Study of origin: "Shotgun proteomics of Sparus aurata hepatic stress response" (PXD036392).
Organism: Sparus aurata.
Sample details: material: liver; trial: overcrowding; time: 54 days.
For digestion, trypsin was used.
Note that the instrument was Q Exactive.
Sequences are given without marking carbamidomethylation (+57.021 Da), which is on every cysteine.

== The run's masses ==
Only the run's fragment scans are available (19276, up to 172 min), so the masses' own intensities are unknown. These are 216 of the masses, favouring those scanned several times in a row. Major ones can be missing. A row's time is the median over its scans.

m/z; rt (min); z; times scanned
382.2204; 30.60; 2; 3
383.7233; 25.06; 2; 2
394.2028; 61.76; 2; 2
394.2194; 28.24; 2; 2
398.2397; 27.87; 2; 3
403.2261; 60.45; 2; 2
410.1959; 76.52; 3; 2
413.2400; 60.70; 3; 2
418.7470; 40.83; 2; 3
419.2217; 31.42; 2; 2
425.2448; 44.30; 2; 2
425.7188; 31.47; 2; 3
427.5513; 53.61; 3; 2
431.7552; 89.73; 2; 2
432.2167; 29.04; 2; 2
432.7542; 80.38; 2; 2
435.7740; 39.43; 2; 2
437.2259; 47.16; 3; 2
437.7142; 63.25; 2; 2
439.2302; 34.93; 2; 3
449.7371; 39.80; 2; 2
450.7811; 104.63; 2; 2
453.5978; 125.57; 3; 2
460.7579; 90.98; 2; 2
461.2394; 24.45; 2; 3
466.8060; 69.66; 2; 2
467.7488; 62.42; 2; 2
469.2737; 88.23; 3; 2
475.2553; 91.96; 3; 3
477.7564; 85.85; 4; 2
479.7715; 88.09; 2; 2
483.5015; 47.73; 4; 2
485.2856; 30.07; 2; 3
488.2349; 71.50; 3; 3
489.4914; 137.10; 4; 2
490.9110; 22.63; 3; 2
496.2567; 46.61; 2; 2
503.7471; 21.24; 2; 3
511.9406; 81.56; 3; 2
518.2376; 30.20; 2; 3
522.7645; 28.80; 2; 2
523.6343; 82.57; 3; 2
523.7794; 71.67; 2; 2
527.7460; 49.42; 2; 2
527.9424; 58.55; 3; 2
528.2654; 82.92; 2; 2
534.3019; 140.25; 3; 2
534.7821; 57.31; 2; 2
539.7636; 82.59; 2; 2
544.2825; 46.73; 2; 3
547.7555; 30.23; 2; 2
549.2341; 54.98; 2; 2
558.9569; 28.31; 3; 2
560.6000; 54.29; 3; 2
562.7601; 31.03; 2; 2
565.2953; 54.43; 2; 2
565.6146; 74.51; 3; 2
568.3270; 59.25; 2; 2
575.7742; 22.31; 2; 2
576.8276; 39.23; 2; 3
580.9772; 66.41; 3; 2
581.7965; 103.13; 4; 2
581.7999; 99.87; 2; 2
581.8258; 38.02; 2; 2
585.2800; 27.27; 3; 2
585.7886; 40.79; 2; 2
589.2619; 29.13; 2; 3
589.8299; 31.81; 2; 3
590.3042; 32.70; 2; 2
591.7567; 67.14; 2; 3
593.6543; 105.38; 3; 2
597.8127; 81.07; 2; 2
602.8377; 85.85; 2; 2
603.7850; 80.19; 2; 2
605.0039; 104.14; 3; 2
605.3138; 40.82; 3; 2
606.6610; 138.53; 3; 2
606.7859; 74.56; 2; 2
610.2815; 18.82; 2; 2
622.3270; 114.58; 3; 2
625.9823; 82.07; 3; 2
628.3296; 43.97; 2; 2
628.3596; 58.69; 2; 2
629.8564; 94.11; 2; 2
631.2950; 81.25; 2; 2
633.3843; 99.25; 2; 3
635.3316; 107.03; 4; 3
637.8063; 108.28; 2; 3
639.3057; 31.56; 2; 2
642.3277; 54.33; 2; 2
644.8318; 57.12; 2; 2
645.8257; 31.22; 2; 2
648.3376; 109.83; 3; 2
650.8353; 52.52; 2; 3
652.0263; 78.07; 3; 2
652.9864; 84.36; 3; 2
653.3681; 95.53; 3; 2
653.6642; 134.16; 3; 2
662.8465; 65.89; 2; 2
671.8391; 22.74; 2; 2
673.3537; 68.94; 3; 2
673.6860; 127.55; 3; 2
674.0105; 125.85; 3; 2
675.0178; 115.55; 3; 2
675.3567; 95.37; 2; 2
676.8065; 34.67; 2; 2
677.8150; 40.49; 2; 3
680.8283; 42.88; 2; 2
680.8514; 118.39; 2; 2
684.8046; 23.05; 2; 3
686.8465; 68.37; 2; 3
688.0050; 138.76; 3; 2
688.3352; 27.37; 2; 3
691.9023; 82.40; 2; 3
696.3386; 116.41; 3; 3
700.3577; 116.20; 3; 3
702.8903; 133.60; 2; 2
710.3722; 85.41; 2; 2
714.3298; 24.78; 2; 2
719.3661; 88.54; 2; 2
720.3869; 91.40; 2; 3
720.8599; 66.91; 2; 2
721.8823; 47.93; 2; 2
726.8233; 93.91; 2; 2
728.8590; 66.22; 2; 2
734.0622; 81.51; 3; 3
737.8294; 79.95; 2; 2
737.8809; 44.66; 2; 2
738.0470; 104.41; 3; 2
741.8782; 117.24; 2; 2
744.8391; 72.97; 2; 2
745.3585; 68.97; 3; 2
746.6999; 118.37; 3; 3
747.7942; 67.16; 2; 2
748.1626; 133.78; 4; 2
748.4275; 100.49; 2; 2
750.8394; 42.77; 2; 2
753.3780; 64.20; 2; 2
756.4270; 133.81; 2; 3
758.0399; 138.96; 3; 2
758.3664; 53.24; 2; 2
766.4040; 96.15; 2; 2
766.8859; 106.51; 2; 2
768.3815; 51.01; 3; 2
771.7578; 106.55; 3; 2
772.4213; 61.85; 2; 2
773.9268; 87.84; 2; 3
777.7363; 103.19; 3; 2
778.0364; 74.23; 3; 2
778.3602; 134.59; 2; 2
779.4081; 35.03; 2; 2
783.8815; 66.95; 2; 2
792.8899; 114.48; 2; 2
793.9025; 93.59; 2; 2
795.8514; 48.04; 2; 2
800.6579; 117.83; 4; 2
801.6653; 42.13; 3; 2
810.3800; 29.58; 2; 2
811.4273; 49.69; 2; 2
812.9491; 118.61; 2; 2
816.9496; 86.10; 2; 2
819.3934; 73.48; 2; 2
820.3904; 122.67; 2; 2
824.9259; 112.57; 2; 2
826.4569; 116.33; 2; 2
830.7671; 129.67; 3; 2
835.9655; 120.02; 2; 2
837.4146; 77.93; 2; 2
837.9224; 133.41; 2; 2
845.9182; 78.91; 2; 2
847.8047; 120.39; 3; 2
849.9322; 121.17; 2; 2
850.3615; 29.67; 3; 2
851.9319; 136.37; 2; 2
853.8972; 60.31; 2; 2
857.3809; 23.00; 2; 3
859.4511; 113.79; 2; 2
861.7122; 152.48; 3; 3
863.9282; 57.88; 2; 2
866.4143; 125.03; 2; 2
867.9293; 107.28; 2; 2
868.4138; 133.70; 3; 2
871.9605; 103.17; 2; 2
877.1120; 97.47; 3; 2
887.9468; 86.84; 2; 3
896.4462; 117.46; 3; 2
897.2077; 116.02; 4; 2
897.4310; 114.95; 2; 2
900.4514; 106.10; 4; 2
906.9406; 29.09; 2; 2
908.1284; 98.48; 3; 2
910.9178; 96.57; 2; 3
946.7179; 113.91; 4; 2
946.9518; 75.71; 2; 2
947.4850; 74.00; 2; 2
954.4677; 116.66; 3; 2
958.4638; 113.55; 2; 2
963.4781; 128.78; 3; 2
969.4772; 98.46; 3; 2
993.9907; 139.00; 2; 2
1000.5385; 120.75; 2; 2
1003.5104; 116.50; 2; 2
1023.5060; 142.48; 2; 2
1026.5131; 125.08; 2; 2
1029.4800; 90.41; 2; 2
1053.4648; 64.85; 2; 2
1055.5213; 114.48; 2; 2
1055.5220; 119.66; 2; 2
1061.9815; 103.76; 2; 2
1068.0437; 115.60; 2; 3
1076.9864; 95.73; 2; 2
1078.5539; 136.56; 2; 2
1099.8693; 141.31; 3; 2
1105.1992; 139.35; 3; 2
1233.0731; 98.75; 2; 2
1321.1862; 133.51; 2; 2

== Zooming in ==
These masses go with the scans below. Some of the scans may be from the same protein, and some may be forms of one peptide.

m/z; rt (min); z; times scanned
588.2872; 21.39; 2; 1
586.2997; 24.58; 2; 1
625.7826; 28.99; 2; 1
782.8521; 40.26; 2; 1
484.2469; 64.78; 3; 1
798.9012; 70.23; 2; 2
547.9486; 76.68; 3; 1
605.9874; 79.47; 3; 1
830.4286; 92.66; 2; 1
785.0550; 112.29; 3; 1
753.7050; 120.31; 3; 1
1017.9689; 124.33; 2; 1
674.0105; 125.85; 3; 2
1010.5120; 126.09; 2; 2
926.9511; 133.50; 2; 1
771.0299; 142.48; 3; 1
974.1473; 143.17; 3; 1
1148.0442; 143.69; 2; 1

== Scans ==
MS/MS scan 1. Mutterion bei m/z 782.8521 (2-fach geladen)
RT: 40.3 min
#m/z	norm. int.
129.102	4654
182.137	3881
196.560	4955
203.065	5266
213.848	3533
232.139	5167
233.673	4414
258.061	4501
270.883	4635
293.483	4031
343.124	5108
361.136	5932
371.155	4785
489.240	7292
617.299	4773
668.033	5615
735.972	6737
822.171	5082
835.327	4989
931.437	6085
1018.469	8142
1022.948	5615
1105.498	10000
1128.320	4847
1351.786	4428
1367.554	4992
Assignments: 1105.498 -> y11, 1018.469 -> y10, 489.240 -> y5, 931.437 -> y9, 203.065 -> b2, 232.139 -> y2, 371.155 -> b4-H2O, 617.299 -> y6
Best candidate: SDVSASSGAWQAGEGR (very likely, 90%)

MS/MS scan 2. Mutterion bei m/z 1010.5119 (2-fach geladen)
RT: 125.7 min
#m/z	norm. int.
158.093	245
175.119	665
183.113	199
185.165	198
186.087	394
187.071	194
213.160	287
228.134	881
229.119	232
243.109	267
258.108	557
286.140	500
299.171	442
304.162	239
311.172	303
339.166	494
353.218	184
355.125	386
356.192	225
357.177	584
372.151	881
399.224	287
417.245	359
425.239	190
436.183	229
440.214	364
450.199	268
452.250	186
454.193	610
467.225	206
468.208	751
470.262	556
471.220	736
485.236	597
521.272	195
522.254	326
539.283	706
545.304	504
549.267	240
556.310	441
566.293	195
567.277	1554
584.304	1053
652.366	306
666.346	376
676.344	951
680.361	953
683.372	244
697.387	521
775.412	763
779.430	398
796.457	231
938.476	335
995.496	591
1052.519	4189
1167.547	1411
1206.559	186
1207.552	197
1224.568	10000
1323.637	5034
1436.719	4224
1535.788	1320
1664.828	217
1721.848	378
Assignments: 1224.568 -> y11, 1323.637 -> y12, 1436.719 -> y13, 1052.519 -> y9, 567.277 -> b6-NH3, 1167.547 -> y10, 1535.788 -> y14, 584.304 -> b6, 680.361 -> b7-NH3, 676.344 -> y5, 228.134 -> b2, 372.151 -> NAGE internal, 775.412 -> y6, 468.208 -> b5-NH3, 175.119 -> y1, 485.236 -> b5, 995.496 -> y8, 357.177 -> AGEV internal, 258.108 -> AGE internal, 697.387 -> b7, 545.304 -> y4, 286.140 -> GEV internal, 339.166 -> b4-NH3, 299.171 -> b3, 556.310 -> a6, 779.430 -> b8-NH3, 186.087 -> NA internal, 1721.848 -> y16, 417.245 -> y3, 938.476 -> y7, 213.160 -> VI internal, 399.224 -> GEVI internal, 243.109 -> NAG internal, 158.093 -> y1-NH3, 304.162 -> y2, 229.119 -> EV internal, 796.457 -> b8, 356.192 -> b4, 1664.828 -> y15, 467.225 -> b5-H2O, 185.165 -> VI-CO internal, 1207.552 -> y11-NH3, 566.293 -> b6-H2O, 187.071 -> GE internal, 1206.559 -> y11-H2O
Best candidate: LNAGEVIVGDGGYVMQLER (toss-up, 50%) or LNAGEVLVGDGGYVMQLER (toss-up, 50%)
Leucine and isoleucine cannot be told apart here.

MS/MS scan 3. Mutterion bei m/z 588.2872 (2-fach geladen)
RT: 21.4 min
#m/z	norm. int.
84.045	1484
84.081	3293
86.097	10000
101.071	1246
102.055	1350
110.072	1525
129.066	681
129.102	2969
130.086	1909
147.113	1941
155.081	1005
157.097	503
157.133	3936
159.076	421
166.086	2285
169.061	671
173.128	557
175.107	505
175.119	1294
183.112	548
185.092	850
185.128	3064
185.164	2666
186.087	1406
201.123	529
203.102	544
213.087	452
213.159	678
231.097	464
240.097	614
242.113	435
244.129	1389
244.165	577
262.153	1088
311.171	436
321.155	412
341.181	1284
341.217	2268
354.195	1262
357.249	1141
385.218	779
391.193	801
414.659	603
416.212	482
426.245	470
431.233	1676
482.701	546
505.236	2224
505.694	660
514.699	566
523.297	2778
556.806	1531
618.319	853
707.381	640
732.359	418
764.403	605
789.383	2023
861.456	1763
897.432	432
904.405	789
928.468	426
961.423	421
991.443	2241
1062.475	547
Assignments: 86.097 -> immonium L/I, 157.133 -> a2, 185.128 -> b2, 991.443 -> y9, 505.236 -> y4, 789.383 -> y7, 84.045 -> immonium E-H2O, 102.055 -> immonium E, 175.119 -> y1, 618.319 -> y5, 391.193 -> y3, 904.405 -> y8, 244.165 -> a3, 1062.475 -> y10, 732.359 -> y6
Best candidate: LASDGNINSER (near certain, 99%)

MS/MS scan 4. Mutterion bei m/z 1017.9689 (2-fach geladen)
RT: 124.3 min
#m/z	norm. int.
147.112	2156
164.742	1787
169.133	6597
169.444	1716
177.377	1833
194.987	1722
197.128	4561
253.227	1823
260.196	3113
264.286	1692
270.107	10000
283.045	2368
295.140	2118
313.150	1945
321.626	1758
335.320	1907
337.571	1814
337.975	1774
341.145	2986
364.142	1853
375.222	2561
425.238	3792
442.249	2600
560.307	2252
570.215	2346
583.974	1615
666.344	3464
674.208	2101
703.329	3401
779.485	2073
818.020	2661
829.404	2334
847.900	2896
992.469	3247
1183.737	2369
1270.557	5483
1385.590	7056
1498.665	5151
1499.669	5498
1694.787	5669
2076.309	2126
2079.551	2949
Assignments: 270.107 -> b3, 1385.590 -> y11, 169.133 -> PV-CO internal, 1694.787 -> y14, 1499.669 -> y12 isotope, 1270.557 -> y10, 1498.665 -> y12, 197.128 -> PV internal, 425.238 -> PVID internal, 666.344 -> y6, 703.329 -> PVIDYD internal, 992.469 -> y8, 260.196 -> y2, 341.145 -> b4, 847.900 -> y14++, 375.222 -> y3, 829.404 -> y7, 147.112 -> y1, 313.150 -> a4
Best candidate: DGPAPVIDYDYYGAYDLK (near certain, 99%)

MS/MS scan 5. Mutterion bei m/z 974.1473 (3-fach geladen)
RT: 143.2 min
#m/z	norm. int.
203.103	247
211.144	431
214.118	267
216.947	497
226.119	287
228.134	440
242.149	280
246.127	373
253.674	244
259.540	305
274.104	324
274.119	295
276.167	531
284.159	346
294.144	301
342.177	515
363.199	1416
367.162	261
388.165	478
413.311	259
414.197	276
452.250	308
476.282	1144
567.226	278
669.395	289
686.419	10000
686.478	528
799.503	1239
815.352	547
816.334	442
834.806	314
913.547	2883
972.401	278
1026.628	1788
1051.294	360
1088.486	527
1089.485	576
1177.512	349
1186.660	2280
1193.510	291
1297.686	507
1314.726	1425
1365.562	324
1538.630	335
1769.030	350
Assignments: 686.419 -> y6, 913.547 -> y8, 1186.660 -> y10, 1026.628 -> y9, 1314.726 -> y11, 363.199 -> y3, 799.503 -> y7, 476.282 -> y4, 1089.485 -> b11-H2O isotope, 815.352 -> b8-H2O, 276.167 -> y2, 1088.486 -> b11-H2O, 1297.686 -> y11-NH3, 388.165 -> CLN internal, 816.334 -> b8-NH3, 228.134 -> LN internal, 211.144 -> IP internal, 246.127 -> CL-CO internal, 1365.562 -> b14, 274.119 -> CL internal, 669.395 -> y6-NH3, 226.119 -> b3-H2O, 242.149 -> QL internal, 414.197 -> GDQL internal
Best candidate: VSGWGNTMSSVSGDQLQCLNIPILSTR (very likely, 90%)

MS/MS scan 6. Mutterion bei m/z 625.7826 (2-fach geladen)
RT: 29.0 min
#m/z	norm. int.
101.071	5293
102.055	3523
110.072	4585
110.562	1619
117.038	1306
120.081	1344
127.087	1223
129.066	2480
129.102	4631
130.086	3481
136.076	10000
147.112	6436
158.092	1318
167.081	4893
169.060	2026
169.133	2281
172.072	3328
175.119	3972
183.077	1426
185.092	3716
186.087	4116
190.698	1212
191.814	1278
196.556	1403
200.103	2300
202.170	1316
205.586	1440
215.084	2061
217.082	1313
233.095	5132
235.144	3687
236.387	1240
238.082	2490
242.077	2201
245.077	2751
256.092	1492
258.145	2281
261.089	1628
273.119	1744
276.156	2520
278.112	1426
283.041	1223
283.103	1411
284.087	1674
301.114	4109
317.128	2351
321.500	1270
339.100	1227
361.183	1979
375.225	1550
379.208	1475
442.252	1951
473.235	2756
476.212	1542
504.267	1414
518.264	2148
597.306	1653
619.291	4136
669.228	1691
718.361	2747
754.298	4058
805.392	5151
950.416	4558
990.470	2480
Assignments: 147.112 -> y1, 101.071 -> immonium Q, 805.392 -> y7, 233.095 -> a2, 129.102 -> y1-H2O, 619.291 -> y5, 102.055 -> a1, 130.086 -> y1-NH3, 718.361 -> y6, 276.156 -> y2, 990.470 -> y9, 317.128 -> MGQ internal, 258.145 -> y2-H2O, 273.119 -> GQS internal, 261.089 -> b2, 375.225 -> y3, 504.267 -> y4
Best candidate: EMGQSVDEVEK (near certain, 99%)

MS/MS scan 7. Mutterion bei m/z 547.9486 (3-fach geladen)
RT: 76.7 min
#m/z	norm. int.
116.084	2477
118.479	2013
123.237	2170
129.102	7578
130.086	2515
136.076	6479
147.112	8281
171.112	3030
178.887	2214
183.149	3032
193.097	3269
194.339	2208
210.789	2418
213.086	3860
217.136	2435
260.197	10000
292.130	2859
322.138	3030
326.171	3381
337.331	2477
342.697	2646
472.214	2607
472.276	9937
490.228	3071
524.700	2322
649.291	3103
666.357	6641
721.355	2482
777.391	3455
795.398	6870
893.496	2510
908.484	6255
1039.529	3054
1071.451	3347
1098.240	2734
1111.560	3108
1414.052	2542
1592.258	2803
Assignments: 260.197 -> y2, 472.276 -> y4, 147.112 -> y1, 129.102 -> y1-H2O, 795.398 -> y7, 666.357 -> y6, 136.076 -> immonium Y, 908.484 -> y8, 213.086 -> PD internal, 777.391 -> y7-H2O, 326.171 -> PDL internal, 490.228 -> PTGYA internal, 1039.529 -> y9, 183.149 -> a2, 322.138 -> TGY internal, 292.130 -> GYA internal, 130.086 -> y1-NH3
Best candidate: LPTGYAMIEGHPDLK (near certain, 99%)

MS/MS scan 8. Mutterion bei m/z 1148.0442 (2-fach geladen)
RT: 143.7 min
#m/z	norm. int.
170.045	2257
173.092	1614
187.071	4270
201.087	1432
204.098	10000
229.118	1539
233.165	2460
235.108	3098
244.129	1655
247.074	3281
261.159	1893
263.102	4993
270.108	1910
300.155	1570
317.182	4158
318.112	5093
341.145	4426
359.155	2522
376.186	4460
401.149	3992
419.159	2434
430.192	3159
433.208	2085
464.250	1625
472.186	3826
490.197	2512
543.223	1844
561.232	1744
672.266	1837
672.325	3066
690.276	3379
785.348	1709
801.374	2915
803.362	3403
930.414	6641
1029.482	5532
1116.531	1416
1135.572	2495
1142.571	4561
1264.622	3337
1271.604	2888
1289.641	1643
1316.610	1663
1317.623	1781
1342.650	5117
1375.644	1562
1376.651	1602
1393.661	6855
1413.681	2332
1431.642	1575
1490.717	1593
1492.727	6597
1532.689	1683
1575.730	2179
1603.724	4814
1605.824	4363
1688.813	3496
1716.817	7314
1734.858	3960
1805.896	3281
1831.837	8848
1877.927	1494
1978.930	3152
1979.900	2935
Assignments: 204.098 -> y2, 1831.837 -> b17, 1716.817 -> b16, 1393.661 -> y12, 1492.727 -> y13, 318.112 -> b3, 263.102 -> DF internal, 1603.724 -> b15, 376.186 -> LDF internal, 1605.824 -> y14, 187.071 -> y2-NH3, 317.182 -> y3, 401.149 -> b4-H2O, 1734.858 -> y15, 472.186 -> b5-H2O, 1688.813 -> a16, 803.362 -> b8, 690.276 -> b7, 1264.622 -> y11, 247.074 -> b2, 1805.896 -> y16, 235.108 -> DF-CO internal, 359.155 -> DATA internal, 490.197 -> b5, 1135.572 -> y10, 233.165 -> FL-CO internal, 419.159 -> b4, 1575.730 -> a15, 433.208 -> DFLG internal, 261.159 -> FL internal, 543.223 -> b6-H2O, 672.266 -> b7-H2O, 1317.623 -> b12 isotope, 561.232 -> b6, 785.348 -> b8-H2O, 1532.689 -> b14, 1316.610 -> b12, 244.129 -> ATA internal, 464.250 -> y4, 173.092 -> AT internal, 1376.651 -> y12-H2O isotope, 1431.642 -> b13, 300.155 -> y3-NH3, 1375.644 -> y12-H2O, 229.118 -> VE internal, 201.087 -> AE internal
Best candidate: MDATAAELVEERDTALDFLGQ (near certain, 99%)

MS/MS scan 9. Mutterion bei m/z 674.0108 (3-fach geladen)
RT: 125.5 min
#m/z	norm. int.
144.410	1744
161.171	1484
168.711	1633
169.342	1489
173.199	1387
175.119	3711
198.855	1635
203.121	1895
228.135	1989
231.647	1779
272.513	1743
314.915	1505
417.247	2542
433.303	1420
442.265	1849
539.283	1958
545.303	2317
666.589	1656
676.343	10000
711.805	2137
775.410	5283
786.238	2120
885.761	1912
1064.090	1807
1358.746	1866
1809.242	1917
Assignments: 676.343 -> y5, 775.410 -> y6, 175.119 -> y1, 417.247 -> y3, 545.303 -> y4, 228.135 -> b2
Best candidate: LNAGEVIVGDGGYVMQLER (toss-up, 45%) or LNAGEVLVGDGGYVMQLER (toss-up, 45%)
Leucine and isoleucine cannot be told apart here.

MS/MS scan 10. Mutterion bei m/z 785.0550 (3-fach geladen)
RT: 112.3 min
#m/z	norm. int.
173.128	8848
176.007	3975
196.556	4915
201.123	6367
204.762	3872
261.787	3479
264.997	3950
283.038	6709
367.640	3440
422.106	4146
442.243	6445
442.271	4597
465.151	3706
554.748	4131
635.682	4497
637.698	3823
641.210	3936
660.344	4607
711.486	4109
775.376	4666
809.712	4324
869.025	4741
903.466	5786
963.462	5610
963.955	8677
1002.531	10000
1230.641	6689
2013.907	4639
Assignments: 1002.531 -> y8, 173.128 -> a2, 963.955 -> y17++ isotope, 1230.641 -> y10, 201.123 -> b2, 903.466 -> y7, 963.462 -> y17++, 775.376 -> y6, 660.344 -> y5
Best candidate: VTVQGSEMGAYEVVKDDAWLR (very likely, 90%)

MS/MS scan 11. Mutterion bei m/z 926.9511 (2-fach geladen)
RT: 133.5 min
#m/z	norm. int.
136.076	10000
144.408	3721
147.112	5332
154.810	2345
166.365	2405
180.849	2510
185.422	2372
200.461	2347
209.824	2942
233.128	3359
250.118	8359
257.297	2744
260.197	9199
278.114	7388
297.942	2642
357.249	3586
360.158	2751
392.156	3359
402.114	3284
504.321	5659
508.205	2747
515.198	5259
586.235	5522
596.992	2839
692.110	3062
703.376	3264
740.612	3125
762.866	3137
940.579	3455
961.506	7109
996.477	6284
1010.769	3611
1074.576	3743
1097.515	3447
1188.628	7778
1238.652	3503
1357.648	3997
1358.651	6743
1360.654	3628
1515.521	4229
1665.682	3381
Assignments: 136.076 -> immonium Y, 260.197 -> y2, 250.118 -> a2, 1188.628 -> y10, 278.114 -> b2, 961.506 -> y8, 504.321 -> y4, 147.112 -> y1, 1074.576 -> y9, 392.156 -> b3, 360.158 -> DIM internal
Best candidate: NYNSWNIDNDIMLIK (near certain, 99%)

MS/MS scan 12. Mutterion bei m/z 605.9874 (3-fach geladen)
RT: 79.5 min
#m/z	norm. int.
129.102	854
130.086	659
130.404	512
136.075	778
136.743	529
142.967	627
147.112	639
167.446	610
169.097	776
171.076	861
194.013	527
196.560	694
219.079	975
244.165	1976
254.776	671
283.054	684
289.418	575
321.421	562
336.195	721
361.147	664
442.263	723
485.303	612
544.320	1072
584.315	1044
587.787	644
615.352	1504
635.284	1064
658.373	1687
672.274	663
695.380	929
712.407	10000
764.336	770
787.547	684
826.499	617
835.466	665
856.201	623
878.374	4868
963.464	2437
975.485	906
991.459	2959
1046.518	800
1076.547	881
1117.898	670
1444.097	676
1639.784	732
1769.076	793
Assignments: 712.407 -> y7, 878.374 -> b6, 991.459 -> b7, 963.464 -> a7, 244.165 -> y2, 615.352 -> y6, 544.320 -> y5, 635.284 -> b4, 695.380 -> y7-NH3, 129.102 -> y1-H2O, 136.075 -> immonium Y, 169.097 -> PA internal, 764.336 -> b5, 130.086 -> y1-NH3, 147.112 -> y1
Best candidate: REYWENLLPASGRPK (near certain, 99%)

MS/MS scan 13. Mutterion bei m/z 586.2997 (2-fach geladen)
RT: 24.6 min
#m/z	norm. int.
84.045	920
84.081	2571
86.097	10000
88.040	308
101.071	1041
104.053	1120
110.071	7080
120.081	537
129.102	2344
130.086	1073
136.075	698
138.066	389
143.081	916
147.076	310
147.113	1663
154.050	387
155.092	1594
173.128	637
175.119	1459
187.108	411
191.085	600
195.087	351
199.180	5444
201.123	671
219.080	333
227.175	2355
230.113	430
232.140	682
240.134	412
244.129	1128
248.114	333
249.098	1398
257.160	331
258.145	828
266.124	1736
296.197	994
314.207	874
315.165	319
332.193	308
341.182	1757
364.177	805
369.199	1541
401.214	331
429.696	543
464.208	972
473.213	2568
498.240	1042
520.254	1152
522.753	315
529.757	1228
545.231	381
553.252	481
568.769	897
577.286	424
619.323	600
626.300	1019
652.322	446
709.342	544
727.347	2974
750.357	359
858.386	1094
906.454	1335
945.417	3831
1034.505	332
Assignments: 86.097 -> immonium L/I, 110.071 -> immonium H, 199.180 -> a2, 945.417 -> y8, 727.347 -> y6, 473.213 -> y8++, 227.175 -> b2, 369.199 -> y3, 175.119 -> y1, 529.757 -> y9++, 104.053 -> immonium M, 858.386 -> y7, 498.240 -> y4, 101.071 -> immonium Q, 626.300 -> y5, 296.197 -> b3-H2O, 464.208 -> y8-H2O++, 84.045 -> immonium E-H2O, 314.207 -> b3, 364.177 -> y6++, 232.140 -> y2, 201.123 -> LS internal, 173.128 -> LS-CO internal, 191.085 -> SM-CO internal, 709.342 -> y6-H2O, 429.696 -> y7++, 230.113 -> TQ internal, 577.286 -> precursor-H2O++, 195.087 -> HG internal, 219.080 -> SM internal
Best candidate: LLSMTQEHGR (near certain, 99%)

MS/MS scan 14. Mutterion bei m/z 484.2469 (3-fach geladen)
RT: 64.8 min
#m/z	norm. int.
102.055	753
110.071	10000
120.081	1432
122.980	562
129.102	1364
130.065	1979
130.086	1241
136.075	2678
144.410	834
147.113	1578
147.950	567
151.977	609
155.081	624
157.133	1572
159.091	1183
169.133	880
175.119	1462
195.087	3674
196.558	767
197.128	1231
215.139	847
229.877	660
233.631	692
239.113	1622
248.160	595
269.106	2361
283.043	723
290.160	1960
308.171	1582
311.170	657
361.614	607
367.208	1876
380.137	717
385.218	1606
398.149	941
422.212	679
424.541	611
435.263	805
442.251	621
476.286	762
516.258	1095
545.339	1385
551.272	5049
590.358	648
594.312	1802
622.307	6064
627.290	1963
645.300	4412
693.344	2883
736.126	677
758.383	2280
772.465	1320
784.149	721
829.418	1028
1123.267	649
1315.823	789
Assignments: 110.071 -> immonium H, 622.307 -> b6, 551.272 -> b5, 645.300 -> y5, 195.087 -> b2, 693.344 -> b7, 269.106 -> MH internal, 758.383 -> y6, 627.290 -> y5-H2O, 290.160 -> b3-H2O, 367.208 -> y3-H2O, 594.312 -> a6, 239.113 -> HT internal, 385.218 -> y3, 308.171 -> b3, 147.113 -> y1, 129.102 -> y1-H2O, 130.086 -> y1-NH3, 159.091 -> immonium W, 516.258 -> y4, 829.418 -> y7, 398.149 -> EMH internal, 102.055 -> immonium E, 380.137 -> EMH-H2O internal, 248.160 -> y2
Best candidate: HGLWGAALEMHTK (near certain, 99%)

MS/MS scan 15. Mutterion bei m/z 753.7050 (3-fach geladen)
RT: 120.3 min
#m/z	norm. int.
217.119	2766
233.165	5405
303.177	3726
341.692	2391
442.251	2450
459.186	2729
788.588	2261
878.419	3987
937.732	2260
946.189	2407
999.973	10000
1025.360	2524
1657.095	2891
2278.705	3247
Assignments: 999.973 -> y17++, 233.165 -> a2, 878.419 -> y14++, 303.177 -> y2
Best candidate: FISGVVEGFYGRPWTMEQR (toss-up, 60%)

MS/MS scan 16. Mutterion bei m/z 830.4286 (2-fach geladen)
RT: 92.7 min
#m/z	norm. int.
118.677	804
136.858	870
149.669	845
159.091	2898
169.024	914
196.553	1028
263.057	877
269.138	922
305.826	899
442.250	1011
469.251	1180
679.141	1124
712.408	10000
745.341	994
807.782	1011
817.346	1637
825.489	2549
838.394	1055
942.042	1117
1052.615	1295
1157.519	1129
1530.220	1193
Assignments: 712.408 -> y7, 159.091 -> immonium W, 825.489 -> y8, 817.346 -> b6-H2O, 1052.615 -> y10, 469.251 -> PASGR internal
Best candidate: EYWENLLPASGRPK (toss-up, 60%)

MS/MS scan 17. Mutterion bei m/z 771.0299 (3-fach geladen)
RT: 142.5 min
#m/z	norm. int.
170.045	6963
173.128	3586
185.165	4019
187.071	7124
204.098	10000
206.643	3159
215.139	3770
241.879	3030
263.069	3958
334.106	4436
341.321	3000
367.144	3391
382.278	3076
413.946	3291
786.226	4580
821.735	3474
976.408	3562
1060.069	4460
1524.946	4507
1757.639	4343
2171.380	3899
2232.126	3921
Compared with scan 8, this peptide measures about 15.99 Da heavier. Shared peaks include that scan's y2. Moved by the same mass: that scan's b2 to 263.069, b3 to 334.106.
Assignments: 204.098 -> y2, 187.071 -> y2-NH3, 334.106 -> b3, 263.069 -> b2
Best candidate: M[+15.9949]DATAAELVEERDTALDFLGQ (toss-up, 60%)

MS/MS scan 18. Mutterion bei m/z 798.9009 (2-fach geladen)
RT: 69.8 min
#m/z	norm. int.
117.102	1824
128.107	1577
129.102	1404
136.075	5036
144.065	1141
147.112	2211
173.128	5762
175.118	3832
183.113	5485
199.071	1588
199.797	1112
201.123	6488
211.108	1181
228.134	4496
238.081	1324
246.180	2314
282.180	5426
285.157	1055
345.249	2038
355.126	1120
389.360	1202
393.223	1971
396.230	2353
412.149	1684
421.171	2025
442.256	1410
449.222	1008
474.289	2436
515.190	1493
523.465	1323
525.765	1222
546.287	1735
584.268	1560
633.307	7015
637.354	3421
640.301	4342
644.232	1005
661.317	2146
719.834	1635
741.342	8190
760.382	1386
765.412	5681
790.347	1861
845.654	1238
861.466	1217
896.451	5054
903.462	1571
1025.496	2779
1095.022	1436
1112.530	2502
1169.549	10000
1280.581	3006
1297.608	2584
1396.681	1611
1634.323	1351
Relative to scan 10, this peptide measures about 756.36 Da lighter. Shared peaks include that scan's b2. Moved by the same mass: that scan's y7 to 147.112 (y1 here), y8 to 246.180 (y2 here), y10 to 474.289 (y4 here).
Assignments: 1169.549 -> y11, 201.123 -> b2, 173.128 -> a2, 765.412 -> y7, 183.113 -> b2-H2O, 282.180 -> b3-H2O, 896.451 -> y8, 136.075 -> immonium Y, 228.134 -> VQ internal, 640.301 -> y12-H2O++, 637.354 -> y5, 1280.581 -> y12-NH3, 1025.496 -> y9, 1297.608 -> y12, 1112.530 -> y10, 474.289 -> y4, 246.180 -> y2, 147.112 -> y1, 345.249 -> y3, 421.171 -> GAYE internal, 1396.681 -> y13, 129.102 -> y1-H2O, 285.157 -> VQG internal
Best candidate: VTVQGSEMGAYEVVK (near certain, 99%)

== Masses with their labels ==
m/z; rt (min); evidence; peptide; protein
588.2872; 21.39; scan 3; LASDGNINSER; SPTBN1
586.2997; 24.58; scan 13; LLSMTQEHGR; D-serine dehydratase (A0A671YLA9)
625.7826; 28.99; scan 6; EMGQSVDEVEK; SPTBN1
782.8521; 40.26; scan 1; SDVSASSGAWQAGEGR; PPP6R2
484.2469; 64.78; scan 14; HGLWGAALEMHTK; Betaine--homocysteine S-methyltransferase 1-like (A0A671UZA2)
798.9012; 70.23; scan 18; VTVQGSEMGAYEVVK; MDH1
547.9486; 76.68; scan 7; LPTGYAMIEGHPDLK; D-serine dehydratase (A0A671YLA9)
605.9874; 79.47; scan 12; REYWENLLPASGRPK; Betaine--homocysteine S-methyltransferase 1-like (A0A671UZA2)
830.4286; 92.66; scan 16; EYWENLLPASGRPK (uncertain); Betaine--homocysteine S-methyltransferase 1-like (A0A671UZA2), if the peptide is right
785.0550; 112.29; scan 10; VTVQGSEMGAYEVVKDDAWLR; MDH1
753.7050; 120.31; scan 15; FISGVVEGFYGRPWTMEQR (uncertain); ogal, if the peptide is right
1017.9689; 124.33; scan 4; DGPAPVIDYDYYGAYDLK; SARDH
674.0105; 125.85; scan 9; LNAGEVIVGDGGYVMQLER (I or L uncertain); Betaine--homocysteine S-methyltransferase 1-like (A0A671UZA2)
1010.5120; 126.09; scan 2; LNAGEVIVGDGGYVMQLER (I or L uncertain); Betaine--homocysteine S-methyltransferase 1-like (A0A671UZA2)
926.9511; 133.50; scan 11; NYNSWNIDNDIMLIK; trypsin (A0A671WLF8)
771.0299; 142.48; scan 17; M[+15.9949]DATAAELVEERDTALDFLGQ (uncertain); MDH1, if the peptide is right
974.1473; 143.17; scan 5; VSGWGNTMSSVSGDQLQCLNIPILSTR; a variant or close relative of trypsin (A0A671WLF8)
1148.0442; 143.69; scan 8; MDATAAELVEERDTALDFLGQ; MDH1

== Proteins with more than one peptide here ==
- Scans 2, 9, 12 and 14: 3 peptides of Betaine--homocysteine S-methyltransferase 1-like (LOC115582329, A0A671UZA2). These scans cover residues 15-33, 323-335 and 344-358 of its 368 residues. Scan 16 may belong here too.
- Scans 3 and 6: 2 peptides of Spectrin beta chain (SPTBN1, A0A671UE01). These scans cover residues 1237-1247 and 2045-2055 of its 2344 residues.
- Scans 5 and 11: 2 peptides of trypsin (LOC115566653, A0A671WLF8) or of its close relatives.
- Scans 7 and 13: 2 peptides of D-serine dehydratase (zgc:162816, A0A671YLA9). These scans cover residues 292-316 of its 370 residues.
- Scans 8, 10 and 18: 3 peptides of Malate dehydrogenase (MDH1, A0A671TE49). These scans cover residues 218-238 and 331-351 of its 351 residues. Scan 17 may belong here too.